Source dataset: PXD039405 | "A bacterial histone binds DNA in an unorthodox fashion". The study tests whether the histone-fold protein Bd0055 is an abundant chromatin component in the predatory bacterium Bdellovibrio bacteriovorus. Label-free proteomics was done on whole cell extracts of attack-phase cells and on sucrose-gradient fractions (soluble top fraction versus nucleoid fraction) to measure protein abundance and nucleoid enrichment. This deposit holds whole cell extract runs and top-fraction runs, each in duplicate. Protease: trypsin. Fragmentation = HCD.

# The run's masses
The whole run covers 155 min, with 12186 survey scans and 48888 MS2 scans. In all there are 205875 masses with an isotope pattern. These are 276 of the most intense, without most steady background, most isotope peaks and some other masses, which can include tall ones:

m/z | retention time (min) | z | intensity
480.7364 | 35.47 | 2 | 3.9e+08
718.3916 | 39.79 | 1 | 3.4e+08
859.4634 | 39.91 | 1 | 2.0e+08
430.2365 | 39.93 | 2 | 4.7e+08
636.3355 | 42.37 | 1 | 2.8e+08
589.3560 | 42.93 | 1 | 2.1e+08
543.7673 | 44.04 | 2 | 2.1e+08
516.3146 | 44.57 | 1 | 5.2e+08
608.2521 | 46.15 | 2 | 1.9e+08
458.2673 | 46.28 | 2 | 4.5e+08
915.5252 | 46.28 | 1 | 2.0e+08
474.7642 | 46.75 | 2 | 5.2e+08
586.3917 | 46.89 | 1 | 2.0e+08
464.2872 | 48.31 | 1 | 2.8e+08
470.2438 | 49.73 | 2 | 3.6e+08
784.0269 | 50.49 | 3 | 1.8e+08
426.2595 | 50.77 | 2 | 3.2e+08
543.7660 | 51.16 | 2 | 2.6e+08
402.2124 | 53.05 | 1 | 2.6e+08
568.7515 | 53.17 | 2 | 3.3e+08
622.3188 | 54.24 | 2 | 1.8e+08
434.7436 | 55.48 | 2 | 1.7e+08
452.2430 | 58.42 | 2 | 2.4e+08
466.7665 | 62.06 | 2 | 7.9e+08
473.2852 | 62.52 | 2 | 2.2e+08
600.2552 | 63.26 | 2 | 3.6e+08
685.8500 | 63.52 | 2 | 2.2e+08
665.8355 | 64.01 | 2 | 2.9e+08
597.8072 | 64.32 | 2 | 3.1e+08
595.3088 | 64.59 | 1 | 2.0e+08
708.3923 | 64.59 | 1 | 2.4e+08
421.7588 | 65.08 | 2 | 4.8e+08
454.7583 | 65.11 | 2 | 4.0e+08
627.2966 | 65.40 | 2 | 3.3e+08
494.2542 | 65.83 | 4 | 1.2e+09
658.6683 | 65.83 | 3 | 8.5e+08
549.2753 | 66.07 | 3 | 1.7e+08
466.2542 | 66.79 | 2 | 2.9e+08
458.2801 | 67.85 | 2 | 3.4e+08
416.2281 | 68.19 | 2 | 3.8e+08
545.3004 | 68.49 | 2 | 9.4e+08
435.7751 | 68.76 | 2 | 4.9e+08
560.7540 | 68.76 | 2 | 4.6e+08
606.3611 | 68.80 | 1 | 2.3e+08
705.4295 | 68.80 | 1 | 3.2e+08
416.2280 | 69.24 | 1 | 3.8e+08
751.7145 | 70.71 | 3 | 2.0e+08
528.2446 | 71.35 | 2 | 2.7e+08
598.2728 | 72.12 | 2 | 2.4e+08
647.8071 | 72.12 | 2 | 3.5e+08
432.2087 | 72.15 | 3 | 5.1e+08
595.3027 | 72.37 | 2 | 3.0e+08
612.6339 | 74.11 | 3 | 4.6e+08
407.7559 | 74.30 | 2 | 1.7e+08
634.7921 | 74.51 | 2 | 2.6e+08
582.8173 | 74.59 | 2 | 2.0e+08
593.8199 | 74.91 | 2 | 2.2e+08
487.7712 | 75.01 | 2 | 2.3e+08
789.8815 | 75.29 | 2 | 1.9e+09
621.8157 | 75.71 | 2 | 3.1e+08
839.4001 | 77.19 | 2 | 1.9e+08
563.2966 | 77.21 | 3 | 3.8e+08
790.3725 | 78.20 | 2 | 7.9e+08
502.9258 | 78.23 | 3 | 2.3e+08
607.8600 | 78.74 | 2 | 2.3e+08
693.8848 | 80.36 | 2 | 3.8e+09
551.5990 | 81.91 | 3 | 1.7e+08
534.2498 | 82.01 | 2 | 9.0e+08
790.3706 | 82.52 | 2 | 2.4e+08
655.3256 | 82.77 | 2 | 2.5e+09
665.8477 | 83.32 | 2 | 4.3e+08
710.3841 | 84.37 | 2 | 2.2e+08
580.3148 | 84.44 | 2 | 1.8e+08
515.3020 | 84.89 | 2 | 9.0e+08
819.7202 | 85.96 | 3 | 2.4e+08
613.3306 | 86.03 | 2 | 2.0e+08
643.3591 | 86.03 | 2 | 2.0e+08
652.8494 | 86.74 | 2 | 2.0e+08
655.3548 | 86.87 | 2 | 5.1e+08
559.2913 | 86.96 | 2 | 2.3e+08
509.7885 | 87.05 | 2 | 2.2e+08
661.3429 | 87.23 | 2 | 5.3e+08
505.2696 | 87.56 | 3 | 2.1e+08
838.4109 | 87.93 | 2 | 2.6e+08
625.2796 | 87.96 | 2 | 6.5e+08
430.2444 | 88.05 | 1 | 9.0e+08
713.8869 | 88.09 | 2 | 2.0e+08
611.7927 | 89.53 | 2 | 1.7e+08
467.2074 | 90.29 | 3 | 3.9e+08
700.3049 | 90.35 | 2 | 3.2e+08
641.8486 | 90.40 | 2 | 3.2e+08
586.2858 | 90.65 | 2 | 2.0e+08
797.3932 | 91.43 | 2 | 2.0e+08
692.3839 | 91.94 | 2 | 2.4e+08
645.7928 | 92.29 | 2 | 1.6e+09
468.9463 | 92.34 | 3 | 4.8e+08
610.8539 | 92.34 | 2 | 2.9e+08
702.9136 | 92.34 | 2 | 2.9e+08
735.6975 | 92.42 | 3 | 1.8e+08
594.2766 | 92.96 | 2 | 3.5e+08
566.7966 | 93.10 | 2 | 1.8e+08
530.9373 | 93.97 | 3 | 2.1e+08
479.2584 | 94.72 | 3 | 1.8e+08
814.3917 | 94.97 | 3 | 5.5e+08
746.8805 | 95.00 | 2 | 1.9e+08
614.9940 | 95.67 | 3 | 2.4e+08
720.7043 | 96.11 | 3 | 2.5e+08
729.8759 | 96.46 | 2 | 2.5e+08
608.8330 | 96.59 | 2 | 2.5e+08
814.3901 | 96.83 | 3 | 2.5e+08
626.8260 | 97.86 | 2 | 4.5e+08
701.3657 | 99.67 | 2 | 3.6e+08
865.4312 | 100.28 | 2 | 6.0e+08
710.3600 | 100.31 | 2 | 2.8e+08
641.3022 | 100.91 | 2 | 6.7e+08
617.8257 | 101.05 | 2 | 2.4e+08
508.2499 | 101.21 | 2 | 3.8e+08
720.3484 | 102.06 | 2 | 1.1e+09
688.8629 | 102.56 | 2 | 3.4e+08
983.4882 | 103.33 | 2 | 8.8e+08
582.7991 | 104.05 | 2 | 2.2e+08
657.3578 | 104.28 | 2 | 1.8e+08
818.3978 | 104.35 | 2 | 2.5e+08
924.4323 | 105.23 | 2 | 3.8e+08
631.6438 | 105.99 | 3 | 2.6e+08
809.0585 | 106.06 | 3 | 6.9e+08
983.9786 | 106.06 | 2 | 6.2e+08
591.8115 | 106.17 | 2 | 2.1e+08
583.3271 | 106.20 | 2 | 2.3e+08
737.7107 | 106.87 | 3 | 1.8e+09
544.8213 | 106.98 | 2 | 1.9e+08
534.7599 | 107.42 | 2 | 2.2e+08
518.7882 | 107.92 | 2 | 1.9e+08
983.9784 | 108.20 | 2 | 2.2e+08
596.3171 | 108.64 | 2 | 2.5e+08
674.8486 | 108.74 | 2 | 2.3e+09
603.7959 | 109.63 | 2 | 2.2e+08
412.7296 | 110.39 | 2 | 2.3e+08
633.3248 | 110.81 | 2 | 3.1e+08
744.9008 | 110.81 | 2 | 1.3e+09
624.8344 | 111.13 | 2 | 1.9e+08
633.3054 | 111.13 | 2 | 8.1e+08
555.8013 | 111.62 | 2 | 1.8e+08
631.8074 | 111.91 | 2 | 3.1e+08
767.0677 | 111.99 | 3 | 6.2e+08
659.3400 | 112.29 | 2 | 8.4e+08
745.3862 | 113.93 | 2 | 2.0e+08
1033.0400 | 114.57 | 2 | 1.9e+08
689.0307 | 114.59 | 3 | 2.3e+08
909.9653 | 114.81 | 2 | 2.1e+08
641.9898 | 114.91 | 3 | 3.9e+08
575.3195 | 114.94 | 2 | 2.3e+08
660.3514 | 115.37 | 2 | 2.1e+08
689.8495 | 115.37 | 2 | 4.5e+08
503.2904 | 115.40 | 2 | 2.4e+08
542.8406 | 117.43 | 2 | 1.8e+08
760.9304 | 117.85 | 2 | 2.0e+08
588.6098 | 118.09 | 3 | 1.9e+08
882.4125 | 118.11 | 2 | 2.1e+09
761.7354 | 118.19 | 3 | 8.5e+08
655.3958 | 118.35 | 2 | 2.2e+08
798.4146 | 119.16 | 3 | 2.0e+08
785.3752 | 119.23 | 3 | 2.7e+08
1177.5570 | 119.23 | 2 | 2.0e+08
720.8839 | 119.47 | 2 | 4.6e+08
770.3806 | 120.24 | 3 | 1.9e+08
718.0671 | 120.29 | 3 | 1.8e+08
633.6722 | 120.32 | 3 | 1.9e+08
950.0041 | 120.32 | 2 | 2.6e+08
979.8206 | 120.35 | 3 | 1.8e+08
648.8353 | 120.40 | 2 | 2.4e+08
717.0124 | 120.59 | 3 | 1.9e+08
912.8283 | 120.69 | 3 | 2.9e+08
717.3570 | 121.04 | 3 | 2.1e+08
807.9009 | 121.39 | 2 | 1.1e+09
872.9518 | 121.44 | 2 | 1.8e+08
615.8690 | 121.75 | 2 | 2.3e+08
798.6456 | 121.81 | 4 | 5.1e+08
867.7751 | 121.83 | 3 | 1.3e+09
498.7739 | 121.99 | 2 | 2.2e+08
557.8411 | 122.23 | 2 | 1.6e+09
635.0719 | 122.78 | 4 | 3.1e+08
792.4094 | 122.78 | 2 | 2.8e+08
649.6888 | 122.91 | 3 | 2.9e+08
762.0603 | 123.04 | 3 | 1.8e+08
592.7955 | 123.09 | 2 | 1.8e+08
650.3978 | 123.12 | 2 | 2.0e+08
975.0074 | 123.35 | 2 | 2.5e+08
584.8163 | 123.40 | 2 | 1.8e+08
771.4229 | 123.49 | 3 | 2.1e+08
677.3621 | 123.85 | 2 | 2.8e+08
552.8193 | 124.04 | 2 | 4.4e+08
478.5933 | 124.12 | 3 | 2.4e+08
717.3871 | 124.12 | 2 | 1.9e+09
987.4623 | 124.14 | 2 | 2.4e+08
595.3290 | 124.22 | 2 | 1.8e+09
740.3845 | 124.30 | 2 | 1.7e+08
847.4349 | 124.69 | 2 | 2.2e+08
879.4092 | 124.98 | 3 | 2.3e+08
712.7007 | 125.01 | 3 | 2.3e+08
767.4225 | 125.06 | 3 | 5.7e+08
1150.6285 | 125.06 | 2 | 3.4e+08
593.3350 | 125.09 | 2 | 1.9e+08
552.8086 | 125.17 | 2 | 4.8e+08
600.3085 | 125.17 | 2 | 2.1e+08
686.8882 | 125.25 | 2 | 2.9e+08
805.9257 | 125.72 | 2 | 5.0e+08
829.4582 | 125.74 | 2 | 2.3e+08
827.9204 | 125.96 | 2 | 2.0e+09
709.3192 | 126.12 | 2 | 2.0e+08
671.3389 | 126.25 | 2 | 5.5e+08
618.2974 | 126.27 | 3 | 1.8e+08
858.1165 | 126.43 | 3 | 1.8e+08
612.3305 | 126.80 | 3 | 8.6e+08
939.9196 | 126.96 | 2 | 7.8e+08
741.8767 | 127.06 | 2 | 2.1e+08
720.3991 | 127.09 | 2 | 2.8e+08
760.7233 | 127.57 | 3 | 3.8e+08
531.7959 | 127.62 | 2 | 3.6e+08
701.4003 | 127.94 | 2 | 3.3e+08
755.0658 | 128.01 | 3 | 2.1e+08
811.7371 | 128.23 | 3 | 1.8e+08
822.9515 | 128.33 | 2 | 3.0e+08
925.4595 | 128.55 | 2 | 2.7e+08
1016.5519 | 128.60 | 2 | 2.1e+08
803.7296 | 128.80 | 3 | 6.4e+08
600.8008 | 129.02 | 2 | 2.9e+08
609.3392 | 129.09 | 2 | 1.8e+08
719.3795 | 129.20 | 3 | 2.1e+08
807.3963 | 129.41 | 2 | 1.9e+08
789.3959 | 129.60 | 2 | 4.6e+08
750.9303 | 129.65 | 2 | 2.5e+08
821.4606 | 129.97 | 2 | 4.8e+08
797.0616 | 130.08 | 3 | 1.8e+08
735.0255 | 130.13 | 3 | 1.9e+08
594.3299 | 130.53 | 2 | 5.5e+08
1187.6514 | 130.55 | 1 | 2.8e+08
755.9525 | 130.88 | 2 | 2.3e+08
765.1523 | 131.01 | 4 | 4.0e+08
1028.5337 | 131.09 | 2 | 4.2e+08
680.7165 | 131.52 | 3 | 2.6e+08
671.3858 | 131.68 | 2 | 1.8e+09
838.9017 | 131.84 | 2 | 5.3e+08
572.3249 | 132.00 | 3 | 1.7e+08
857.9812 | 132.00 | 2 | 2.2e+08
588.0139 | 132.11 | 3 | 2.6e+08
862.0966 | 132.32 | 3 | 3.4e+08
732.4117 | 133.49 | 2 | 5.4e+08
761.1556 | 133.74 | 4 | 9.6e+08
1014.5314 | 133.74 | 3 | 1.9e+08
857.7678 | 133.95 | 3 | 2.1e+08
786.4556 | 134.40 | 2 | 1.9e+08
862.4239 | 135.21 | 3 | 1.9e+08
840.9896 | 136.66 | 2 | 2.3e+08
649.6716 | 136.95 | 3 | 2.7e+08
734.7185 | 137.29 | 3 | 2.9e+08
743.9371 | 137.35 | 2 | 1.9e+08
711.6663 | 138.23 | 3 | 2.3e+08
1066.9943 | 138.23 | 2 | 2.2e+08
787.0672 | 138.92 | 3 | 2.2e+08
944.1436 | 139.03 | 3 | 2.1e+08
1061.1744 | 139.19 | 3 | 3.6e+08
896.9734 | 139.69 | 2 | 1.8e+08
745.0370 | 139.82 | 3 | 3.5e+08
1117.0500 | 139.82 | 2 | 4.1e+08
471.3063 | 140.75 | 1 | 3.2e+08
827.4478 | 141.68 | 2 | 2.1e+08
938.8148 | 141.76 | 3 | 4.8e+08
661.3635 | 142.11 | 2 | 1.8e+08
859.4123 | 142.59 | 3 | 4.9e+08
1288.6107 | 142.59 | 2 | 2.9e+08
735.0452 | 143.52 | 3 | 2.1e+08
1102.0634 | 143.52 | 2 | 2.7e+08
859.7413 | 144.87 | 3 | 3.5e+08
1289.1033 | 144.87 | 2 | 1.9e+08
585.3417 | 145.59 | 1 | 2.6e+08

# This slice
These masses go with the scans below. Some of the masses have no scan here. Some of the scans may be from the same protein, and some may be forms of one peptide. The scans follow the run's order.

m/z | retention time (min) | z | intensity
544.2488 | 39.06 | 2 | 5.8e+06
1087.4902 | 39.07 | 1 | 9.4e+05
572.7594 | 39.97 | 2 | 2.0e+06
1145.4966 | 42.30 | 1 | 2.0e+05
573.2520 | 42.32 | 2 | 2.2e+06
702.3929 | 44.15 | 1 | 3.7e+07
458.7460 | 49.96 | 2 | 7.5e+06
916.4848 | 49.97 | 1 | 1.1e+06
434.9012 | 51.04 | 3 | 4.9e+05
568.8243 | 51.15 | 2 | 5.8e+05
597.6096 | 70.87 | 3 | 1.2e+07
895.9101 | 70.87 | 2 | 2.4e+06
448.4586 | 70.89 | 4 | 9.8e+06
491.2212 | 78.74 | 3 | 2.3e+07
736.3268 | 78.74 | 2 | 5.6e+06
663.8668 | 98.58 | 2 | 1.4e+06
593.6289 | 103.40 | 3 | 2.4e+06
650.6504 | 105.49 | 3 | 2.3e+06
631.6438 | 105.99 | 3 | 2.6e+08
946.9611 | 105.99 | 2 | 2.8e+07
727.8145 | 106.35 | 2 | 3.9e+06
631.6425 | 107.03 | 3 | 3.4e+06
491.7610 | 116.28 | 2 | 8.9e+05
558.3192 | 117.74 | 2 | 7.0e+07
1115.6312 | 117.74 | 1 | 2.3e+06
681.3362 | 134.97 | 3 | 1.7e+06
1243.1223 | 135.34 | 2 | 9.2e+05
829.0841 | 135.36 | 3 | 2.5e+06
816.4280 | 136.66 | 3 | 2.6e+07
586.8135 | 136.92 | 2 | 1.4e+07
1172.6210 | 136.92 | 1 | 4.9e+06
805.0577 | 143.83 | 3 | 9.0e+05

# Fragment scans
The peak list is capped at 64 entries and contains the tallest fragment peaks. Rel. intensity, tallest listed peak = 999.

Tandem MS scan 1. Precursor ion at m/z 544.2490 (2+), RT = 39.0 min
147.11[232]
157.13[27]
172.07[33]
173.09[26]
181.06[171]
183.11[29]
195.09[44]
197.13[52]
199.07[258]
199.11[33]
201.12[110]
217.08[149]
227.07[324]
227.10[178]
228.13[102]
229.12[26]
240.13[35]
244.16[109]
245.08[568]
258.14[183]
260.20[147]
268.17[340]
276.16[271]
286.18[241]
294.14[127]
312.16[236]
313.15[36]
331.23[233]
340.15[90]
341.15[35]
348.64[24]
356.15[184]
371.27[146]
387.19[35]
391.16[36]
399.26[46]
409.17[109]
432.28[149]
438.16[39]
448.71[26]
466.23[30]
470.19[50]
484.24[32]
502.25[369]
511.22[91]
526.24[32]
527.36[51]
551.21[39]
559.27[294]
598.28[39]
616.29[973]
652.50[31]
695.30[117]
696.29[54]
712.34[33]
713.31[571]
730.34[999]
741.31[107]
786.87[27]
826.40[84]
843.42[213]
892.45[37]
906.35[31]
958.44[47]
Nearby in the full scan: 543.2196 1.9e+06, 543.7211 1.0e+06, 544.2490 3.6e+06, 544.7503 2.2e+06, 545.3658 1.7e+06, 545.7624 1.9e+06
Peak assignments: y_1 +K (147.11), y_2 +E (276.16), y_4 +PE (502.25), y_5 +G (559.27), y_6 +G (616.29), y_7 +N (730.34), y_8 +I (843.42), y_9 +D (958.44), b_2 +ED (245.08), y_2-H2O (258.14), y_4-H2O (484.24), y_6-H2O (598.28), y_7-NH3 (713.31), y_8-NH3 (826.40), b_2-H2O (227.07), b_3-H2O (340.15), b_5-H2O (511.22), a_2 (217.08), internal NG (172.07), internal PE-CO (199.11), internal DI-CO (201.12), internal PE (227.10), internal IN (228.13), internal DI (229.12), internal PEE (356.15)
ID: EDINGGPEEK
Posterior probability: 99%

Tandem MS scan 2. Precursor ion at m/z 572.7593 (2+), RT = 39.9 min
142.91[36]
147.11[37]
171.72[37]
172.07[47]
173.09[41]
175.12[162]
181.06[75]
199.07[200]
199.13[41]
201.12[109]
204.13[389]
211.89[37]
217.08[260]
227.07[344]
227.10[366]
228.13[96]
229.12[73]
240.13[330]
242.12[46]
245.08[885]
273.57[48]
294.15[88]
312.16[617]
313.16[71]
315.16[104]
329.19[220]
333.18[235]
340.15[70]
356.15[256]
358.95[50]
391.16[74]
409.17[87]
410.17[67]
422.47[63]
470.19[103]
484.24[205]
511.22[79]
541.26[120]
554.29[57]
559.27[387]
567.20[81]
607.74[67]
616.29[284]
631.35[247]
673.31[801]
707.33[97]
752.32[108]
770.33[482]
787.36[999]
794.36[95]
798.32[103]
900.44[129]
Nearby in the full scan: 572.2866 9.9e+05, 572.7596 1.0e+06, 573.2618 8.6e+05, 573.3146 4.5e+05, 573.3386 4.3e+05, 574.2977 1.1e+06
Compared with scan 1, the neutral mass is about 57.02 Da heavier. Shared peaks include scan 1's b_2. Moved by the same mass: scan 1's y_1 to 204.13 (y_2 here), y_2 to 333.18 (y_3 here), y_4 to 559.27 (y_5 here), y_5 to 616.29 (y_6 here), y_6 to 673.31 (y_7 here).
Peak assignments: y_2 +KG (204.13), y_3 +E (333.18), y_5 +PE (559.27), y_6 +G (616.29), y_7 +G (673.31), y_8 +N (787.36), y_9 +I (900.44), b_2 +ED (245.08), y_3-H2O (315.16), y_5-H2O (541.26), y_8-NH3 (770.33), b_2-H2O (227.07), b_3-H2O (340.15), b_5-H2O (511.22), a_2 (217.08), internal NG (172.07), internal DI-CO (201.12), internal PE (227.10), internal IN (228.13), internal DI (229.12), internal PEE (356.15)
ID: EDINGGPEEKG
Posterior probability: 99%

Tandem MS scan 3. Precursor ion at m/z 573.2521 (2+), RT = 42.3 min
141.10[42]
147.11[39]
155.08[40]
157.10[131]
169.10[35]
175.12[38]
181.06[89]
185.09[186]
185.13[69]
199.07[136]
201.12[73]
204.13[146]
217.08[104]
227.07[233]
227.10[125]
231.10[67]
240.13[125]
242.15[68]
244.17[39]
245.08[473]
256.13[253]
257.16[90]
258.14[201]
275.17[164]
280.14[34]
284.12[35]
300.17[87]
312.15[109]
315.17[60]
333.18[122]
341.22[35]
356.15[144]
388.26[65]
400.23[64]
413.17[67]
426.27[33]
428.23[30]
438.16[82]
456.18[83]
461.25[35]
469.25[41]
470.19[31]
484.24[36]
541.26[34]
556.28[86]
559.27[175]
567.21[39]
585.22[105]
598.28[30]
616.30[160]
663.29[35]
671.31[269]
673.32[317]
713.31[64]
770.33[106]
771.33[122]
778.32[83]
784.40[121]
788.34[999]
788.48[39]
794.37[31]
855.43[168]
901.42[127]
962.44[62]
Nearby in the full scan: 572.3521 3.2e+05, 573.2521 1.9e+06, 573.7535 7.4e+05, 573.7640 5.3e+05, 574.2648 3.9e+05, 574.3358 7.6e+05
Against scan 2, this peptide measures about 0.99 Da heavier. Recurring here: scan 2's b_2, y_2, y_3, y_5, y_6 and y_7. Shifted by that mass: scan 2's y_8 to 788.34, y_9 to 901.42.
Peak assignments: y_2 +KG (204.13), y_3 +E (333.18), y_5 +PE (559.27), y_5++ (280.14), y_6 +G (616.30), y_7 +G (673.32), y_8 +N[Deamidated] (788.34), y_9 +I (901.42), b_2 +ED (245.08), y_3-H2O (315.17), y_5-H2O (541.26), y_6-H2O (598.28), y_8-H2O (770.33), b_2-H2O (227.07), a_2 (217.08), internal GP (155.08), internal PE (227.10), internal EK-H2O (240.13), internal EK (258.14), internal GPE (284.12), internal PEE (356.15), internal GPEE (413.17), internal PEEK (484.24)
ID: EDIN[Deamidated]GGPEEKG
Posterior probability: 99%

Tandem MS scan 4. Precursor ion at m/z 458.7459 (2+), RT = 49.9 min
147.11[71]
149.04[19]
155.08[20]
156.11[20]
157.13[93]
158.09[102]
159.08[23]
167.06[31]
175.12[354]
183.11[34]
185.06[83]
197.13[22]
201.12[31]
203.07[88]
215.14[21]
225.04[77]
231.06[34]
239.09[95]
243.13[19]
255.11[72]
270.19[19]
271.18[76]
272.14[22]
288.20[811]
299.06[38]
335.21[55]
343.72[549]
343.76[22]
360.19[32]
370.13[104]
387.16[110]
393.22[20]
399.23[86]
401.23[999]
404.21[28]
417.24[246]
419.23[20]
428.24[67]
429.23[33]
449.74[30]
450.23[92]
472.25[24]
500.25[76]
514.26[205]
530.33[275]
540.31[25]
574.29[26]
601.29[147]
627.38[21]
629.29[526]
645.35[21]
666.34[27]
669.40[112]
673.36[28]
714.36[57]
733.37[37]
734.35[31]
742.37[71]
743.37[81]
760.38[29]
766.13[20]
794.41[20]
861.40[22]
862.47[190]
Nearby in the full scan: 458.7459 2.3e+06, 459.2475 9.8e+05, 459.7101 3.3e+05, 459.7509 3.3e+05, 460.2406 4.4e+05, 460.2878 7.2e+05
Peak assignments: y_1 +R (175.12), y_2 +I (288.20), y_3 +E (417.24), y_4 +I (530.33), y_5++ +R (343.72), y_6++ +D (401.23), b_2 +DD (231.06), b_3 +R (387.16), b_4 +I (500.25), b_5 +E (629.29), b_6 +I (742.37), y_1-NH3 (158.09), y_2-NH3 (271.18), y_3-H2O (399.23), y_5-NH3 (669.40), y_5-NH3++ (335.21), b_3-NH3 (370.13), a_2 (203.07), a_4 (472.25), a_5 (601.29), p-H2O++ (449.74), p-NH3++ (450.23), internal IE-CO (215.14), internal IE (243.13), internal DR (272.14), internal DRIE (514.26)
ID: DDRIEIR
Posterior probability: 99%

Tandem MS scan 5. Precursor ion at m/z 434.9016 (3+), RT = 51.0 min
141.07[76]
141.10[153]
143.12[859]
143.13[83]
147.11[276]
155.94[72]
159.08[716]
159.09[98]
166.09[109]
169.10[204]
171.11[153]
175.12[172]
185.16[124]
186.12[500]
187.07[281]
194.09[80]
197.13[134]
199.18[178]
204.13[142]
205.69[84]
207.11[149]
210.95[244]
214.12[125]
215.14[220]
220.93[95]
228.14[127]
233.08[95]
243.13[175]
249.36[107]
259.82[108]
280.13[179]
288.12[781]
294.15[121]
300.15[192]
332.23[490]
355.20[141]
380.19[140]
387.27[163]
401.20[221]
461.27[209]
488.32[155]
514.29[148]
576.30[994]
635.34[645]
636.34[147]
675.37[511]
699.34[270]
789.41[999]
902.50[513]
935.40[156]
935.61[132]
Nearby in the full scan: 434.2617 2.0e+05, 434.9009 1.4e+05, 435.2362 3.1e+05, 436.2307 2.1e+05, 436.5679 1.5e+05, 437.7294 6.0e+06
Peak assignments: y_1 +K (147.11), y_2 +K[Carbamidomethyl] (332.23), y_3 +E (461.27), y_4 +D (576.30), y_5 +V (675.37), y_6 +N (789.41), y_7 +I (902.50), b_2 +TG (159.08), b_3 +E (288.12), b_4 +I (401.20), b_5 +I (514.29), b_2-H2O (141.07), internal NV-CO (186.12), internal GE (187.07), internal NV (214.12), internal EI-CO (215.14), internal IN (228.14), internal EI (243.13), internal GEI (300.15)
ID: TGEIINVDEK[Carbamidomethyl]K
Posterior probability: 45%
Competing matches: TGEIINVDEKK[Carbamidomethyl], probability 30%; none of these, probability 25%
Too few site-determining ions to place the modification firmly.

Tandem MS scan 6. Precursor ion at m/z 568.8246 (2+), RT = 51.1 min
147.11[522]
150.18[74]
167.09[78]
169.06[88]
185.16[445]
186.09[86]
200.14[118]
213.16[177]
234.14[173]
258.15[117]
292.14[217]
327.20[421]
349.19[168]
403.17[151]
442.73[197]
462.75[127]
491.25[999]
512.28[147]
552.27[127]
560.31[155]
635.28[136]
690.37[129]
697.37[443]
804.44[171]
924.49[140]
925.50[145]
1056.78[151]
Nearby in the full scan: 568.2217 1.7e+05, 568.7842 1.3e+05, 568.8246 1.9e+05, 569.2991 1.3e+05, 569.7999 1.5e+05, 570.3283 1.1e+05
Peak assignments: y_1 +K (147.11), y_5 (560.31), y_6 +H (697.37), y_6++ (349.19), y_8 +NL (924.49), y_8++ (462.75), y_9++ +V (512.28), b_2 +LV (213.16), b_3 +N (327.20), y_2-NH3 (258.15), a_2 (185.16)
ID: LVNLHGVEQK
Posterior probability: 99%

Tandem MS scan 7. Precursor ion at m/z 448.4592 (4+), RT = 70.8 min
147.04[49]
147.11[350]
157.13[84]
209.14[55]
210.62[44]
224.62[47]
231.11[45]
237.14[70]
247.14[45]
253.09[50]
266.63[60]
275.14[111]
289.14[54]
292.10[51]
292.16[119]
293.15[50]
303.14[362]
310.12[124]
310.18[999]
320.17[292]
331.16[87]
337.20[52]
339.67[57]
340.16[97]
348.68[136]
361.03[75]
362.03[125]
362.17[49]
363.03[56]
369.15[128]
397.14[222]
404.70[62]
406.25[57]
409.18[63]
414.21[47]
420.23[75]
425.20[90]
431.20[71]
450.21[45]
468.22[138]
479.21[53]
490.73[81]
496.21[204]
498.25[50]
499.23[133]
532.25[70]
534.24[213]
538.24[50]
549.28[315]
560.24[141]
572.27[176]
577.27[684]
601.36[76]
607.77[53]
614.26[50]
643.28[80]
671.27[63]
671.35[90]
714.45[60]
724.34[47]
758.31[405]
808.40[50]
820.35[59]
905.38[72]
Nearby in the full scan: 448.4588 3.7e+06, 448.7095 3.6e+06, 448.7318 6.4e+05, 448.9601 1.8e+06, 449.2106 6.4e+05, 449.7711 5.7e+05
Peak assignments: y_1 +K (147.11), y_2 +Y (310.18), y_3 +D (425.20), y_4 +F (572.27), y_5 +V (671.35), y_6 +H (808.40), y_6++ (404.70), y_8++ +GD (490.73), y_9++ +S (534.24), y_10++ +F (607.77), b_2 +YR (320.17), b_3++ +Q (224.62), b_4 +E (577.27), b_4++ (289.14), b_5 +F (724.34), y_2-H2O (292.16), y_2-NH3 (293.15), b_2-NH3 (303.14), b_3-NH3 (431.20), b_4-NH3 (560.24), a_3 (420.23), a_4 (549.28), internal HV-CO (209.14), internal HV (237.14), internal VF (247.14), internal DH (253.09), internal VFD (362.17), internal SGDH (397.14), internal GDHV (409.18), internal RQE (414.21), internal DHVF (499.23)
ID: YRQEFSGDHVFDYK
Posterior probability: 99%

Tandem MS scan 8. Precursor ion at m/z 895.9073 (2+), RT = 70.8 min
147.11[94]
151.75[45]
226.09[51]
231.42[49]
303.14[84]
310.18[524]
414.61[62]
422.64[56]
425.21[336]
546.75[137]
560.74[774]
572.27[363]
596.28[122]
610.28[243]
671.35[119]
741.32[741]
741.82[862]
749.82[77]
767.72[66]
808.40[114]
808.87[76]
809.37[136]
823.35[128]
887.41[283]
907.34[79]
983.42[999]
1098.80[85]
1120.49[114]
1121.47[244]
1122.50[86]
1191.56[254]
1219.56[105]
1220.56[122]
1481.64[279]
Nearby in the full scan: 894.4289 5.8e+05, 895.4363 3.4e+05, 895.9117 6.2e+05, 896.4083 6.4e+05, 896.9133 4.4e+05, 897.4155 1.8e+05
Same neutral mass as scan 7, in a different charge state and at about the same time. Recurring here: scan 7's y_1, y_2, y_3, y_4, y_5 and y_6.
Peak assignments: y_1 +K (147.11), y_2 +Y (310.18), y_3 +D (425.21), y_4 +F (572.27), y_5 +V (671.35), y_6 +H (808.40), b_8 (983.42), b_9 +H (1120.49), b_9++ (560.74), b_10 +V (1219.56), b_10++ (610.28), b_12 +FD (1481.64), b_12++ (741.32), b_2-NH3 (303.14), a_10 (1191.56), p-NH3++ (887.41), b_12++ iso1 (741.82), b_10 iso1 (1220.56)
ID: YRQEFSGDHVFDYK
Posterior probability: 90%

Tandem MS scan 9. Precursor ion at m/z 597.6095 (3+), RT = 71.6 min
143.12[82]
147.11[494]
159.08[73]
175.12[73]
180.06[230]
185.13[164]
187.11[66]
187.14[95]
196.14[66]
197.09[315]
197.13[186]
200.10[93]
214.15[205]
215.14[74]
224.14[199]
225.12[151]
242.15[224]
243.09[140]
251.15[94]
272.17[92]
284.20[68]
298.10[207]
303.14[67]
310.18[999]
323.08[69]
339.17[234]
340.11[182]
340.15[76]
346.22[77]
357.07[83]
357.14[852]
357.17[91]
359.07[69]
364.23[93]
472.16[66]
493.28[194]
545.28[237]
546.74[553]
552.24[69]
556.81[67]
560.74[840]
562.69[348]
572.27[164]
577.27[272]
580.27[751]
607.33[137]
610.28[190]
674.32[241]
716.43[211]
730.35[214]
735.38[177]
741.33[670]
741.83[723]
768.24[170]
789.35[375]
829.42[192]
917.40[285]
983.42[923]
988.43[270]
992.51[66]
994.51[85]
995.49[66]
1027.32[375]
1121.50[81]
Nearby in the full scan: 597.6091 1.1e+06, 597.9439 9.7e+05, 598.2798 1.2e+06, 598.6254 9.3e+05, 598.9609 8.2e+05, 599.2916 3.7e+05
Same neutral mass as scan 7, in a different charge state. Recurring here: scan 7's b_4, y_1, y_2 and y_4.
Peak assignments: y_1 +K (147.11), y_2 +Y (310.18), y_4 +FD (572.27), b_4 (577.27), b_8 (983.42), b_9++ +H (560.74), b_10++ +V (610.28), b_12++ +FD (741.33), b_2-NH3 (303.14), b_12++ iso1 (741.83)
ID: YRQEFSGDHVFDYK
Posterior probability: 90%

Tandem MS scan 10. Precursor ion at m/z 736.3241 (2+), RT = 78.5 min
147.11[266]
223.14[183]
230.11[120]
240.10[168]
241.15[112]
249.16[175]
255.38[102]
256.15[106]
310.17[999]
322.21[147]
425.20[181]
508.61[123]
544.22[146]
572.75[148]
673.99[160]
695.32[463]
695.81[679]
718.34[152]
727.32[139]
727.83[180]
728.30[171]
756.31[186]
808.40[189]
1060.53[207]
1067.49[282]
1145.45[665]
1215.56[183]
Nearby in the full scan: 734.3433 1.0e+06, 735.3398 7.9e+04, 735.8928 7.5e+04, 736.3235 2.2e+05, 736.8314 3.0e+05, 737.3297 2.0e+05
Compared with scan 8, this peptide measures about 319.17 Da lighter. Shared peaks include that scan's y_1, y_2, y_3 and y_6.
Peak assignments: y_1 +K (147.11), y_2 +Y (310.17), y_3 +D (425.20), y_6 +HVF (808.40), b_2-H2O (240.10), b_10-NH3 (1145.45), a_2 (230.11), p-H2O++ (727.32), p-H2O++ iso1 (727.83)
ID: QEFSGDHVFDYK
Posterior probability: 90%

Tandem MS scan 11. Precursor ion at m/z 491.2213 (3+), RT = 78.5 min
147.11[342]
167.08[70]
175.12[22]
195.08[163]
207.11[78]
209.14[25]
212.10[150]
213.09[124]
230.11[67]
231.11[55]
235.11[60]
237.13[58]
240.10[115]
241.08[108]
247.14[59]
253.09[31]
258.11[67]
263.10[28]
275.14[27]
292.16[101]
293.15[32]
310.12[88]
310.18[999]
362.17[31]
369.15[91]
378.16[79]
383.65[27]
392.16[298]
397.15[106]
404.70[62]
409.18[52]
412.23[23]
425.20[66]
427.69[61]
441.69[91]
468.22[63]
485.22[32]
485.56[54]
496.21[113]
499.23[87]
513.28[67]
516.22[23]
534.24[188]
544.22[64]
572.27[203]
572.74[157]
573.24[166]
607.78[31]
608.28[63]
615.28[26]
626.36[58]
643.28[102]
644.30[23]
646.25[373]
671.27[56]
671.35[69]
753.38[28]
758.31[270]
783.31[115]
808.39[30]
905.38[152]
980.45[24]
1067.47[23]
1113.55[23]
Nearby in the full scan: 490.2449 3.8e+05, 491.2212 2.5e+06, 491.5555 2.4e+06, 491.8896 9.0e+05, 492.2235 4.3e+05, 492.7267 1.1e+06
Same neutral mass as scan 10, at another charge and at about the same time. Shared peaks include scan 10's y_1, y_2, y_3 and y_6.
Peak assignments: y_1 +K (147.11), y_2 +Y (310.18), y_3 +D (425.20), y_4 +F (572.27), y_5 +V (671.35), y_6 +H (808.39), y_6++ (404.70), y_8 +GD (980.45), y_9 +S (1067.47), y_9++ (534.24), y_10++ +F (607.78), b_2 +QE (258.11), y_2-H2O (292.16), y_2-NH3 (293.15), b_2-H2O (240.10), b_2-NH3 (241.08), b_6-H2O (646.25), b_7-H2O (783.31), b_7-H2O++ (392.16), b_8-H2O++ (441.69), b_10-H2O++ (572.74), a_2 (230.11), p-H2O+++ (485.22), internal FS-CO (207.11), internal HV-CO (209.14), internal FS (235.11), internal HV (237.13), internal VF (247.14), internal DH (253.09), internal FD (263.10), internal GDH (310.12), internal VFD (362.17), internal SGDH (397.15), internal GDHV (409.18), internal DHVF (499.23), p-H2O+++ iso1 (485.56)
ID: QEFSGDHVFDYK
Posterior probability: 99%

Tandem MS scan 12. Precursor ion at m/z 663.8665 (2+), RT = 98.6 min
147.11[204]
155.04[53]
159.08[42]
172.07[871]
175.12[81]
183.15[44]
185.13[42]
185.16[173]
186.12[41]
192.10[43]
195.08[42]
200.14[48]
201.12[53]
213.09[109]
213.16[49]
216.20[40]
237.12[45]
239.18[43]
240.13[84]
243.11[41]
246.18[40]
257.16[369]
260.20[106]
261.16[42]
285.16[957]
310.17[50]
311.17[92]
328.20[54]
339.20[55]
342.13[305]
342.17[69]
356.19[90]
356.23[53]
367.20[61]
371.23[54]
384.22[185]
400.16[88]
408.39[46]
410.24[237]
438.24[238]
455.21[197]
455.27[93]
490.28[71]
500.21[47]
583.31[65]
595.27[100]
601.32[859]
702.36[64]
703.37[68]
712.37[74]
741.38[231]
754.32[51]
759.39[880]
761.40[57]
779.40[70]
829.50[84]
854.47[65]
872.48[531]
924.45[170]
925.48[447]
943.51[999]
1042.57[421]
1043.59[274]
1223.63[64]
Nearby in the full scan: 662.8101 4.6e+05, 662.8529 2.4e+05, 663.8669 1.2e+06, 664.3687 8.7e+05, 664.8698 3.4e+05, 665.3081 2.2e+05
Peak assignments: y_1 +K (147.11), y_2 +L (260.20), y_5 +PDE (601.32), y_6 +T (702.36), y_7 +G (759.39), y_8 +L (872.48), y_9 +A (943.51), y_10 +V (1042.57), b_2 +GN (172.07), b_3 +I (285.16), b_4 +V (384.22), b_5 +A (455.27), y_3-H2O (371.23), y_5-H2O (583.31), y_7-H2O (741.38), y_8-H2O (854.47), b_2-NH3 (155.04), b_4-NH3 (367.20), b_5-NH3 (438.24), a_3 (257.16), a_4 (356.23), internal GT (159.08), internal AL (185.13), internal IV-CO (185.16), internal PD (213.09), internal IV (213.16), internal PDE (342.13), internal PDEL (455.21)
ID: GNIVALGTPDELK
Posterior probability: 99%

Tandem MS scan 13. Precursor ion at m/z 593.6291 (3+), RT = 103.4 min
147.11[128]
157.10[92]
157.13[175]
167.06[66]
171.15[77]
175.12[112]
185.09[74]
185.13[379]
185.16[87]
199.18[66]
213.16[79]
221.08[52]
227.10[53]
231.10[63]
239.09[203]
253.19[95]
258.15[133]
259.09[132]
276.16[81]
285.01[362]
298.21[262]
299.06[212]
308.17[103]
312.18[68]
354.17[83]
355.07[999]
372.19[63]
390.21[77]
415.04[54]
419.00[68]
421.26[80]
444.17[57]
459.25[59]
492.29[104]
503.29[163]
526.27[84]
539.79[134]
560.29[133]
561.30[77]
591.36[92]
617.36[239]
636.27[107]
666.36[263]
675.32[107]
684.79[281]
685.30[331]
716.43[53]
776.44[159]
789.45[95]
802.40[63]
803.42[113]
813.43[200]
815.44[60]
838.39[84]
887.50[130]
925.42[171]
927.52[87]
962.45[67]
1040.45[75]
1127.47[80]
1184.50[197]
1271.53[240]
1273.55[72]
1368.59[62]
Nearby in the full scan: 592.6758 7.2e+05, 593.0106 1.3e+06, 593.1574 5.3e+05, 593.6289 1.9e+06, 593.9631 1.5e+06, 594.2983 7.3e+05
Peak assignments: y_1 +R (175.12), y_2 +H (312.18), y_3 +F (459.25), y_4 +T (560.29), y_5 +D (675.32), y_6 +Y (838.39), y_7 +S (925.42), y_8 +D (1040.45), y_9 +S (1127.47), y_10 +G (1184.50), y_11 +S (1271.53), y_11++ (636.27), y_12 +P (1368.59), y_12++ (684.79), b_2 +LA (185.13), b_3 +L (298.21), a_2 (157.13), internal PSGSD (444.17), y_12++ iso1 (685.30)
ID: LALLPSGSDSYDTFHR
Posterior probability: 99%

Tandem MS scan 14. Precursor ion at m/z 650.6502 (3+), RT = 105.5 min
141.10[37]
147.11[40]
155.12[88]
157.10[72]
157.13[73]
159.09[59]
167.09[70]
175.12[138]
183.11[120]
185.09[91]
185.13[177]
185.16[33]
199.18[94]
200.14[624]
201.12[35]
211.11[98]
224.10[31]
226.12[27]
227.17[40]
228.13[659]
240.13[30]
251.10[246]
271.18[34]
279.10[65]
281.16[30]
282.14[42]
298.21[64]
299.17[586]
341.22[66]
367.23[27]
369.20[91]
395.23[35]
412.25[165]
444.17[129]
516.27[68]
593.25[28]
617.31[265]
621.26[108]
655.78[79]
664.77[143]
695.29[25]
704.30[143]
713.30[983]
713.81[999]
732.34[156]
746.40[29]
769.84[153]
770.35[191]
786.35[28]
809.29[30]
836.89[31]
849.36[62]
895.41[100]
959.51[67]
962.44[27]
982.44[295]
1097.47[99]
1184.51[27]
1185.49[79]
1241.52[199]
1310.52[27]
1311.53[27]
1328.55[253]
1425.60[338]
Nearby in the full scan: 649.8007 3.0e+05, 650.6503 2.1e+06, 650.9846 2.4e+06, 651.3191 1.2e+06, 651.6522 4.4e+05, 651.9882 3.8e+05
Peak assignments: y_1 +R (175.12), y_2 +H[Carbamidomethyl] (369.20), y_3 +F (516.27), y_4 +T (617.31), y_5 +D (732.34), y_6 +Y (895.41), y_7 +S (982.44), y_8 +D (1097.47), y_10 +GS (1241.52), y_10++ (621.26), y_11 +S (1328.55), y_11++ (664.77), y_12 +P (1425.60), y_12++ (713.30), y_13++ +L (769.84), b_2 +NL (228.13), b_3 +A (299.17), b_4 +L (412.25), y_11-H2O (1310.52), y_11-NH3 (1311.53), y_11-H2O++ (655.78), y_12-H2O++ (704.30), b_2-NH3 (211.11), b_3-H2O (281.16), b_3-NH3 (282.14), b_4-NH3 (395.23), a_2 (200.14), a_3 (271.18), internal PS-CO (157.10), internal LA-CO (157.13), internal PS (185.09), internal LA (185.13), internal LL-CO (199.18), internal LL (227.17), internal SY (251.10), internal YD (279.10), internal LAL (298.21), internal PSGSD (444.17), y_12++ iso1 (713.81), y_13++ iso1 (770.35)
ID: NLALLPSGSDSYDTFH[Carbamidomethyl]R
Posterior probability: 90%

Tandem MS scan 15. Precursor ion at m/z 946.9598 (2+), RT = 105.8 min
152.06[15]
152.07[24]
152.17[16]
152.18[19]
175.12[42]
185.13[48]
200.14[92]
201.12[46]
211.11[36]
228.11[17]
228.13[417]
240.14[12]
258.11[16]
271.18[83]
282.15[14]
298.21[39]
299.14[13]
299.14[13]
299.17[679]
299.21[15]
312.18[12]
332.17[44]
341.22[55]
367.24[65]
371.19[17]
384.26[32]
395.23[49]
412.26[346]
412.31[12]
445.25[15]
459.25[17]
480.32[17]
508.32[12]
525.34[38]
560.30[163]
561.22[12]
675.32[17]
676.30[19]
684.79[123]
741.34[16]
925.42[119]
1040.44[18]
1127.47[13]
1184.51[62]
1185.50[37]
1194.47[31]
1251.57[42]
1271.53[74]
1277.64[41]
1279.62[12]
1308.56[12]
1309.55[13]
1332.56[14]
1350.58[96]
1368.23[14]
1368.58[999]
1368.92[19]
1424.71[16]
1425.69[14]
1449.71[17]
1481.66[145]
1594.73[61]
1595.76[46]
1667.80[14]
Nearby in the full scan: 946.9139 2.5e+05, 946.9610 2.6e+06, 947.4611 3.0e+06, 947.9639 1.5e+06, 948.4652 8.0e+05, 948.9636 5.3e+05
Against scan 14, the neutral mass is about 57.02 Da lighter. Shared peaks include scan 14's b_2, b_3, b_4 and y_1. Shifted by that mass: scan 14's y_2 to 312.18, y_3 to 459.25, y_4 to 560.30, y_5 to 675.32, y_7 to 925.42.
Peak assignments: y_1 +R (175.12), y_2 +H (312.18), y_3 +F (459.25), y_4 +T (560.30), y_5 +D (675.32), y_7 +SY (925.42), y_8 +D (1040.44), y_9 +S (1127.47), y_10 +G (1184.51), y_11 +S (1271.53), y_12 +P (1368.58), y_12++ (684.79), y_13 +L (1481.66), y_13++ (741.34), b_2 +NL (228.13), b_3 +A (299.17), b_4 +L (412.26), b_5 +L (525.34), y_12-H2O (1350.58), b_2-NH3 (211.11), b_3-NH3 (282.15), b_4-NH3 (395.23), b_5-NH3 (508.32), a_2 (200.14), a_3 (271.18), a_4 (384.26), internal LA (185.13), internal LAL (298.21)
ID: NLALLPSGSDSYDTFHR
Posterior probability: 99%

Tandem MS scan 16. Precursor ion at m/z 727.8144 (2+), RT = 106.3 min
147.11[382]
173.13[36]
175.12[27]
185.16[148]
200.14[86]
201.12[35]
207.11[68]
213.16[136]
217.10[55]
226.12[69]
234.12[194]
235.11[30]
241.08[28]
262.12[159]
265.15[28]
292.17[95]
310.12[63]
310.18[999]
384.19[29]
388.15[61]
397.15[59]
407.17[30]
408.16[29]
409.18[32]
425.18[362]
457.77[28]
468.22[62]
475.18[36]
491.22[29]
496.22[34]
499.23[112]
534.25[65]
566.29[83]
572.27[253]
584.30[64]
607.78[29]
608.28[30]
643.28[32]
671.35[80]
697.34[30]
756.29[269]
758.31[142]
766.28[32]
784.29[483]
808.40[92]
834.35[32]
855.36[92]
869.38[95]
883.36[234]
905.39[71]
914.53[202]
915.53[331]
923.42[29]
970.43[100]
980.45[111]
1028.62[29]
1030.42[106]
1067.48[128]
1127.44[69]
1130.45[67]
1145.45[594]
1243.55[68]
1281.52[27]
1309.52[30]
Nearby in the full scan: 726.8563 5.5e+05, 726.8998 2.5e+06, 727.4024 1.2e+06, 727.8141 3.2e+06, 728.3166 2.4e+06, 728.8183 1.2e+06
Compared with scan 10, the neutral mass is about 17.02 Da lighter. Shared peaks include that scan's y_1, y_2 and y_6.
Peak assignments: y_1 +K (147.11), y_2 +Y (310.18), y_4 +FD (572.27), y_5 +V (671.35), y_6 +H (808.40), y_7 +D (923.42), y_8 +G (980.45), y_9 +S (1067.48), y_9++ (534.25), y_10++ +F (607.78), b_2 +[Gln->pyro-Glu]-QE (241.08), b_3 +F (388.15), b_4 +S (475.18), b_7 +GDH (784.29), b_8 +V (883.36), b_9 +F (1030.42), b_10 +D (1145.45), y_2-H2O (292.17), b_7-H2O (766.28), b_10-H2O (1127.44), a_7 (756.29), a_8 (855.36), internal FS-CO (207.11), internal FS-H2O (217.10), internal FS (235.11), internal GDH (310.12), internal SGDH (397.15), internal GDHV (409.18), internal DHVF (499.23), y_10++ iso1 (608.28)
ID: [Gln->pyro-Glu]-QEFSGDHVFDYK
Posterior probability: 99%
Looks chimeric with: VLLC[Carbamidomethyl]TGDMGFGSAK (2+), giving b_2 (213.16), y_6 (566.29), y_7 (697.34), y_9 (869.38), y_10 (970.43), y_11 (1130.45), y_12 (1243.55)

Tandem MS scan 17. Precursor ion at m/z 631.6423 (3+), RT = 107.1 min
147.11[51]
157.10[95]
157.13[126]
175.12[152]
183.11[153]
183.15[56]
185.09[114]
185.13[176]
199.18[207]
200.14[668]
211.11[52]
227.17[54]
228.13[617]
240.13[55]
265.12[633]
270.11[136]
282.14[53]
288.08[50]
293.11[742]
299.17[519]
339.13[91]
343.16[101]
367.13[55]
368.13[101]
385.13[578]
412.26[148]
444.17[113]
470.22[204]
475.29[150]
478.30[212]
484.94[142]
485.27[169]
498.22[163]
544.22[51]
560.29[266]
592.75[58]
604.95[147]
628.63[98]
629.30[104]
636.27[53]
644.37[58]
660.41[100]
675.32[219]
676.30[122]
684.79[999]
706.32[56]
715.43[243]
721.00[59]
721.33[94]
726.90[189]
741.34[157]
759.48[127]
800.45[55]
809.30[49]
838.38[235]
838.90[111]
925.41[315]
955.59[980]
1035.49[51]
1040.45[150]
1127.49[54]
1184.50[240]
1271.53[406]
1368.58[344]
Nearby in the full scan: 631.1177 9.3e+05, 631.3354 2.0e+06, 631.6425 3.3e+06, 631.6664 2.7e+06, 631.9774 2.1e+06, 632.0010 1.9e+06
The same neutral mass as scan 15, in a different charge state. The peaks in common include that scan's y_7, y_8, y_9, y_10, y_11, y_12, y_12++ and y_13++.
Peak assignments: y_1 +R (175.12), y_4 +TFH (560.29), y_5 +D (675.32), y_6 +Y (838.38), y_7 +S (925.41), y_8 +D (1040.45), y_9 +S (1127.49), y_10 +G (1184.50), y_10++ (592.75), y_11 +S (1271.53), y_11++ (636.27), y_12 +P (1368.58), y_12++ (684.79), y_13++ +L (741.34), b_2 +NL (228.13), b_3 +A (299.17), b_4 +L (412.26), b_2-NH3 (211.11), b_3-NH3 (282.14), a_2 (200.14), internal PS-CO (157.10), internal LA-CO (157.13), internal PS (185.09), internal LA (185.13), internal LL-CO (199.18), internal LL (227.17), internal PSGSD (444.17)
ID: NLALLPSGSDSYDTFHR
Posterior probability: 99%

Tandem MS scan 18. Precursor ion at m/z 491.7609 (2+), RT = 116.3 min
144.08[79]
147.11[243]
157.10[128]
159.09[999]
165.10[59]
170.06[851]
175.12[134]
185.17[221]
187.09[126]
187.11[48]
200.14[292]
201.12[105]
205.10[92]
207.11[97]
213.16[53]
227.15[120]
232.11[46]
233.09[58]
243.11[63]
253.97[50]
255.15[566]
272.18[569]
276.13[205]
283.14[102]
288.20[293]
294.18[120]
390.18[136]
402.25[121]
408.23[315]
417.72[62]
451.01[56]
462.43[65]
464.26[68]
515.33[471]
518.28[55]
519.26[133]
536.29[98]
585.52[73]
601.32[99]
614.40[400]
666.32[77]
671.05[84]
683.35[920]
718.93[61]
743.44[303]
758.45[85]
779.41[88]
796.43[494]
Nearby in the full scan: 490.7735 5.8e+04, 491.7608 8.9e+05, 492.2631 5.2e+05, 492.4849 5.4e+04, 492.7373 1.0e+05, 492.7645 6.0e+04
Peak assignments: y_1 +K (147.11), y_2 +F (294.18), y_3 +N (408.23), y_4 +Q (536.29), y_5 +F (683.35), y_6 +L (796.43), y_4-NH3 (519.26), y_5-NH3 (666.32), y_6-NH3 (779.41), a_2 (272.18), internal QN (243.11), internal FQ (276.13), internal FQN (390.18), imm(W) (159.09)
ID: WLFQNFK
Posterior probability: 99%

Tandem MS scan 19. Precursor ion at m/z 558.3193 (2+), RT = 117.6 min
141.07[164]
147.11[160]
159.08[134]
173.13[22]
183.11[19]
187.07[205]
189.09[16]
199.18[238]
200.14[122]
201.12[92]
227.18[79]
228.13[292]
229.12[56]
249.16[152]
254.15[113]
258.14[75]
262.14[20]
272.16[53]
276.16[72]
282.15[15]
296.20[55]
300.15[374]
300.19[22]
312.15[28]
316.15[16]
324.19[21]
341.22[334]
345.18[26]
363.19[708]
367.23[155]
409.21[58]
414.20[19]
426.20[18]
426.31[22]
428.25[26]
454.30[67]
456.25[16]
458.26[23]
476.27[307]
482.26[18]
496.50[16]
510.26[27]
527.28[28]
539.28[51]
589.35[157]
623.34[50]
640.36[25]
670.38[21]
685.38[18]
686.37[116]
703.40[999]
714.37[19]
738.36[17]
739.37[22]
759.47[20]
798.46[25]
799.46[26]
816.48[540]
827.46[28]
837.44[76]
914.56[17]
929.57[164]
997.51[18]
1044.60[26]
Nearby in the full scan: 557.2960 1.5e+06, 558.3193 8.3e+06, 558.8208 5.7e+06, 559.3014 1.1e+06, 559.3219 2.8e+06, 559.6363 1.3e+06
Peak assignments: y_1 +K (147.11), y_2 +E (276.16), y_3 +S (363.19), y_4 +I (476.27), y_5 +L (589.35), y_6 +N (703.40), y_7 +I (816.48), y_8 +L (929.57), y_9 +D (1044.60), b_2 +AD (187.07), b_3 +L (300.15), b_5 +IN (527.28), b_6 +L (640.36), y_2-H2O (258.14), y_3-H2O (345.18), y_4-H2O (458.26), y_6-H2O (685.38), y_6-NH3 (686.37), y_7-H2O (798.46), y_7-NH3 (799.46), b_3-H2O (282.15), b_5-NH3 (510.26), b_6-NH3 (623.34), a_2 (159.08), a_3 (272.16), internal IS-CO (173.13), internal IS-H2O (183.11), internal LI-CO (199.18), internal IN-CO (200.14), internal IS (201.12), internal LI (227.18), internal IN (228.13), internal DL (229.12), internal LIN (341.22), internal NLIS (428.25), internal LINL (454.30)
ID: ADLINLISEK
Posterior probability: 99%

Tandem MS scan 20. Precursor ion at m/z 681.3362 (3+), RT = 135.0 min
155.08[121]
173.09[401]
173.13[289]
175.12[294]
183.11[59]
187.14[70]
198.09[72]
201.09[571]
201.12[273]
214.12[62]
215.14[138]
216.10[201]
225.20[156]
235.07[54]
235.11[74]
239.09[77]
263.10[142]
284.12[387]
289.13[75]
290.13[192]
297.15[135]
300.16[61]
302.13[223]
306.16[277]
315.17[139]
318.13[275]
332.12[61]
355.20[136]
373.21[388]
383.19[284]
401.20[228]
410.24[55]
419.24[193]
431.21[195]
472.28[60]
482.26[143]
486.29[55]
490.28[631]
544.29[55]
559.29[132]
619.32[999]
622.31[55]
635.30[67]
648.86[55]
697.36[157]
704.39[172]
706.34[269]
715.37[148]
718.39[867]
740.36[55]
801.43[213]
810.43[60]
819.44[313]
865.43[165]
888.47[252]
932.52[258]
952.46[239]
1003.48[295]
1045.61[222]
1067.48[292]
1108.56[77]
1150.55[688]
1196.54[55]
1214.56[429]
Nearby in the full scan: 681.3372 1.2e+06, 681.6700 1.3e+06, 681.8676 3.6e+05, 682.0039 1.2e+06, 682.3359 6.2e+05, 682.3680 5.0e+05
Peak assignments: y_1 +R (175.12), y_2 +M (306.16), y_3 +L (419.24), y_4 +A (490.28), y_5 +E (619.32), y_6 +V (718.39), y_7 +M[Oxidation] (865.43), y_8 +S (952.46), y_9 +D (1067.48), y_10 +F (1214.56), b_2 +AE (201.09), b_3 +T (302.13), b_4 +V (401.20), b_7 +VNT (715.37), y_2-NH3 (289.13), y_7-CH4SO (801.43), y_10-CH4SO (1150.55), y_10-H2O (1196.54), y_12-NH3++ (706.34), b_3-H2O (284.12), b_4-H2O (383.19), b_5-H2O (482.26), b_7-H2O (697.36), b_8-H2O (810.43), a_2 (173.09), a_4 (373.21), internal TV-CO (173.13), internal TV-H2O (183.11), internal TI-CO (187.14), internal NT-H2O (198.09), internal TV (201.12), internal VN (214.12), internal TI (215.14), internal NT (216.10), internal SM[Oxidation] (235.07), internal FD-CO (235.11), internal FD (263.10), internal VNT-H2O (297.15), internal VEA (300.16), internal VNT (315.17)
ID: AETVVNTIFDSM[Oxidation]VEALMR
Posterior probability: 99%
Looks chimeric with: MWLIIFPEGTR (2+), giving b_2 (318.13), b_3 (431.21), y_5 (559.29), y_7 (819.44), y_8 (932.52)

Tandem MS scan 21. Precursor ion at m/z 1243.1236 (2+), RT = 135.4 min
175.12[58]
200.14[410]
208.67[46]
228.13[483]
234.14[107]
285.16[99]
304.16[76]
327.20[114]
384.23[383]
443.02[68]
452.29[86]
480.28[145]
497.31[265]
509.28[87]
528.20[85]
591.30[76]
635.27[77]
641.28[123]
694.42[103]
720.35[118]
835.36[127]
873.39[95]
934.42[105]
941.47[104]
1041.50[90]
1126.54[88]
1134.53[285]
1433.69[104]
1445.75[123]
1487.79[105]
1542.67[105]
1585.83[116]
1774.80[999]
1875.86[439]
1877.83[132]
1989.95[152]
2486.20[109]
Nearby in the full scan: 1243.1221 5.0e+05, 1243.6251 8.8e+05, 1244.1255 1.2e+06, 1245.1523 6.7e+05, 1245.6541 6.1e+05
Peak assignments: y_2 +SK (234.14), y_5 +EEV (591.30), y_6 +E (720.35), y_7 +D (835.36), y_9 +WI (1134.53), y_12 +GEI (1433.69), y_15 +PDE (1774.80), y_16 +T (1875.86), b_2 +NI (228.13), b_3 +V (327.20), b_4 +G (384.23), b_5 +L (497.31), b_5-NH3 (480.28), b_7-NH3 (694.42), a_2 (200.14), internal PDEGE (528.20), internal PDEGEI (641.28)
ID: NIVGLLTPDEGEIWIDEEEVSK
Posterior probability: 99%

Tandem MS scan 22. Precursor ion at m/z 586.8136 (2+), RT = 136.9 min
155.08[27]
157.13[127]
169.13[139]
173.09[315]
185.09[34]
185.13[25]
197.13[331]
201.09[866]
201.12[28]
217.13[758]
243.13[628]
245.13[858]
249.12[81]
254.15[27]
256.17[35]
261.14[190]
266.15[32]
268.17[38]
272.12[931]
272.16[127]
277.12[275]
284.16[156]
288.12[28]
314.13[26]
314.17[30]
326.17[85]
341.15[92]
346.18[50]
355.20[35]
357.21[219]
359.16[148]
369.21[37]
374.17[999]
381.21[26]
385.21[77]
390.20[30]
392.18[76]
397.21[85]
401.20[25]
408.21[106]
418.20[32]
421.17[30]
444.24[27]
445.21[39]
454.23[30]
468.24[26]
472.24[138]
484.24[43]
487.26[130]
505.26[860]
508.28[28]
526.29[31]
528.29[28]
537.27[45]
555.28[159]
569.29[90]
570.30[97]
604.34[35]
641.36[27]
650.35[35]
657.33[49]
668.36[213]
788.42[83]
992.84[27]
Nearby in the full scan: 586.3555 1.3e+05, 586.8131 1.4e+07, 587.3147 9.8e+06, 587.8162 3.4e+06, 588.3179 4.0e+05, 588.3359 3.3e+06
Peak assignments: y_2 +EI (261.14), y_3 +F (408.21), y_4 +P (505.26), y_5 +V (604.34), y_7 +SP (788.42), b_2 +AE (201.09), b_3 +A (272.12), b_4 +I (385.21), b_5 +S (472.24), b_6 +P (569.29), b_7 +V (668.36), y_2-H2O (243.13), y_3-H2O (390.20), y_4-H2O (487.26), b_5-H2O (454.23), b_7-H2O (650.35), a_2 (173.09), a_4 (357.21), a_5 (444.24), internal AI-CO (157.13), internal PV-CO (169.13), internal SP (185.09), internal AI (185.13), internal PV (197.13), internal IS (201.12), internal PF-CO (217.13), internal PF (245.13), internal FE-CO (249.12), internal AIS-H2O (254.15), internal SPV-H2O (266.15), internal AIS (272.16), internal FE (277.12), internal SPV (284.16), internal EAI (314.17), internal AISP (369.21), internal PFE (374.17), internal SPVP (381.21), internal EAIS (401.20)
ID: AEAISPVPFEI
Posterior probability: 99%

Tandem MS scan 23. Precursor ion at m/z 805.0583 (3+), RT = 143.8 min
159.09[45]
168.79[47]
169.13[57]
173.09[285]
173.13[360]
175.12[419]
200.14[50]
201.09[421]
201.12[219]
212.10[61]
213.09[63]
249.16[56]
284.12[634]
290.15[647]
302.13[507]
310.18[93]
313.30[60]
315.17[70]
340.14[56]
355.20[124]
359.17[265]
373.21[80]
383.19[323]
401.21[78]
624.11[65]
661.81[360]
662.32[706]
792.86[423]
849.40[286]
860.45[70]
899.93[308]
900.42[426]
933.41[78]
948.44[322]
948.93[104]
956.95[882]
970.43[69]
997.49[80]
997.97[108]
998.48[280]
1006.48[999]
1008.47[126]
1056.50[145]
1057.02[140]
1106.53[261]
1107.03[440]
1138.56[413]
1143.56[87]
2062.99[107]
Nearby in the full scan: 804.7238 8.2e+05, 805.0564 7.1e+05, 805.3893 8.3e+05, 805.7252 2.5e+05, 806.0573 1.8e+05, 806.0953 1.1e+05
Peak assignments: y_1 +R (175.12), y_2 +D (290.15), y_11++ (661.81), y_13++ +FD (792.86), y_14++ +I (849.40), y_15++ +T (899.93), y_16++ +N (956.95), y_17++ +V (1006.48), y_19++ +TV (1106.53), b_2 +AE (201.09), b_3 +T (302.13), b_4 +V (401.21), y_17-NH3++ (997.97), b_3-H2O (284.12), b_4-H2O (383.19), a_2 (173.09), a_4 (373.21), internal TV-CO (173.13), internal TV (201.12), internal VNT (315.17), y_11++ iso1 (662.32), y_15++ iso1 (900.42), y_17-NH3++ iso1 (998.48), y_19++ iso1 (1107.03)
ID: AETVVNTIFDSMVEALMRDDR via the M+1 peak
Posterior probability: 99%

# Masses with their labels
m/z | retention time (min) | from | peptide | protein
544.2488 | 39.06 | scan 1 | EDINGGPEEK | DNA-binding protein HU (Q6MPX7)
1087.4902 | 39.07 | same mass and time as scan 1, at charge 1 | EDINGGPEEK | DNA-binding protein HU (Q6MPX7)
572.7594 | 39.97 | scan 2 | EDINGGPEEKG | DNA-binding protein HU (Q6MPX7)
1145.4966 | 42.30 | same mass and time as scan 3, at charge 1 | EDIN[Deamidated]GGPEEKG | DNA-binding protein HU (Q6MPX7)
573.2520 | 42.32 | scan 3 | EDIN[Deamidated]GGPEEKG | DNA-binding protein HU (Q6MPX7)
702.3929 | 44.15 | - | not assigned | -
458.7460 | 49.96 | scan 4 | DDRIEIR | DNA-binding protein HU (Q6MPX7)
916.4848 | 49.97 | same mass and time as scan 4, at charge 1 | DDRIEIR | DNA-binding protein HU (Q6MPX7)
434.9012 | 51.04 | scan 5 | TGEIINVDEK[Carbamidomethyl]K (only a guess) | DNA-binding protein HU (Q6MPX7), if the peptide is right
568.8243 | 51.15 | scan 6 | LVNLHGVEQK | ABC-type organic solvent resistance transport system ATP-binding protein (Q6MGW3)
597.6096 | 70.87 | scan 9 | YRQEFSGDHVFDYK | rpsR
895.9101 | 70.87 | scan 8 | YRQEFSGDHVFDYK | rpsR
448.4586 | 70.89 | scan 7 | YRQEFSGDHVFDYK | rpsR
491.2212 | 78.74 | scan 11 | QEFSGDHVFDYK | rpsR
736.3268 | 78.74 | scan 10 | QEFSGDHVFDYK | rpsR
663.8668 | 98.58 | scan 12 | GNIVALGTPDELK | ABC-type organic solvent resistance transport system ATP-binding protein (Q6MGW3)
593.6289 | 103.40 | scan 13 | LALLPSGSDSYDTFHR | rpsR
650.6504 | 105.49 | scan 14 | NLALLPSGSDSYDTFH[Carbamidomethyl]R | rpsR
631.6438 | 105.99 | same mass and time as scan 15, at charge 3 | NLALLPSGSDSYDTFHR | rpsR
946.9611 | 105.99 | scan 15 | NLALLPSGSDSYDTFHR | rpsR
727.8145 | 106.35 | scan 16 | [Gln->pyro-Glu]-QEFSGDHVFDYK | rpsR
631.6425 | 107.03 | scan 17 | NLALLPSGSDSYDTFHR | rpsR
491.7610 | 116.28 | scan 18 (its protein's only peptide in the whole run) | WLFQNFK | Uncharacterized protein (Q6MNP4) (rests on one peptide)
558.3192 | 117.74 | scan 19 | ADLINLISEK | DNA-binding protein HU (Q6MPX7)
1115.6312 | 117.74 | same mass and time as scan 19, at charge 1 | ADLINLISEK | DNA-binding protein HU (Q6MPX7)
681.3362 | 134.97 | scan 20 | AETVVNTIFDSM[Oxidation]VEALMR | DNA-binding protein HU (Q6MPX7)
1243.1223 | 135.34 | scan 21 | NIVGLLTPDEGEIWIDEEEVSK | ABC-type organic solvent resistance transport system ATP-binding protein (Q6MGW3)
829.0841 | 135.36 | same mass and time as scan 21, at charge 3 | NIVGLLTPDEGEIWIDEEEVSK | ABC-type organic solvent resistance transport system ATP-binding protein (Q6MGW3)
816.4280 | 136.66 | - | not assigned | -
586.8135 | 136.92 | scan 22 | AEAISPVPFEI | rpsR
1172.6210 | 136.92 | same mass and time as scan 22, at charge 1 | AEAISPVPFEI | rpsR
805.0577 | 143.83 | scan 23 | AETVVNTIFDSMVEALMRDDR via the M+1 peak | DNA-binding protein HU (Q6MPX7)

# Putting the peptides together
- Scans 1, 2, 3, 4, 19, 20 and 23: 6 peptides of DNA-binding protein HU (Bd0711, Q6MPX7). These scans cover residues 4-13, 21-45 and 87-97 of its 97 residues. Scan 5 may belong here too.
- Scans 6, 12 and 21: 3 peptides of ABC-type organic solvent resistance transport system ATP-binding protein (Bd3806, Q6MGW3). These scans cover residues 46-67, 124-133 and 214-226 of its 243 residues.
- Scans 7, 8, 9, 10, 11, 13, 14, 15, 16, 17 and 22: 5 peptides of Small ribosomal subunit protein bS18 (rpsR, Q6MPB8). These scans cover residues 9-22 and 62-89 of its 89 residues.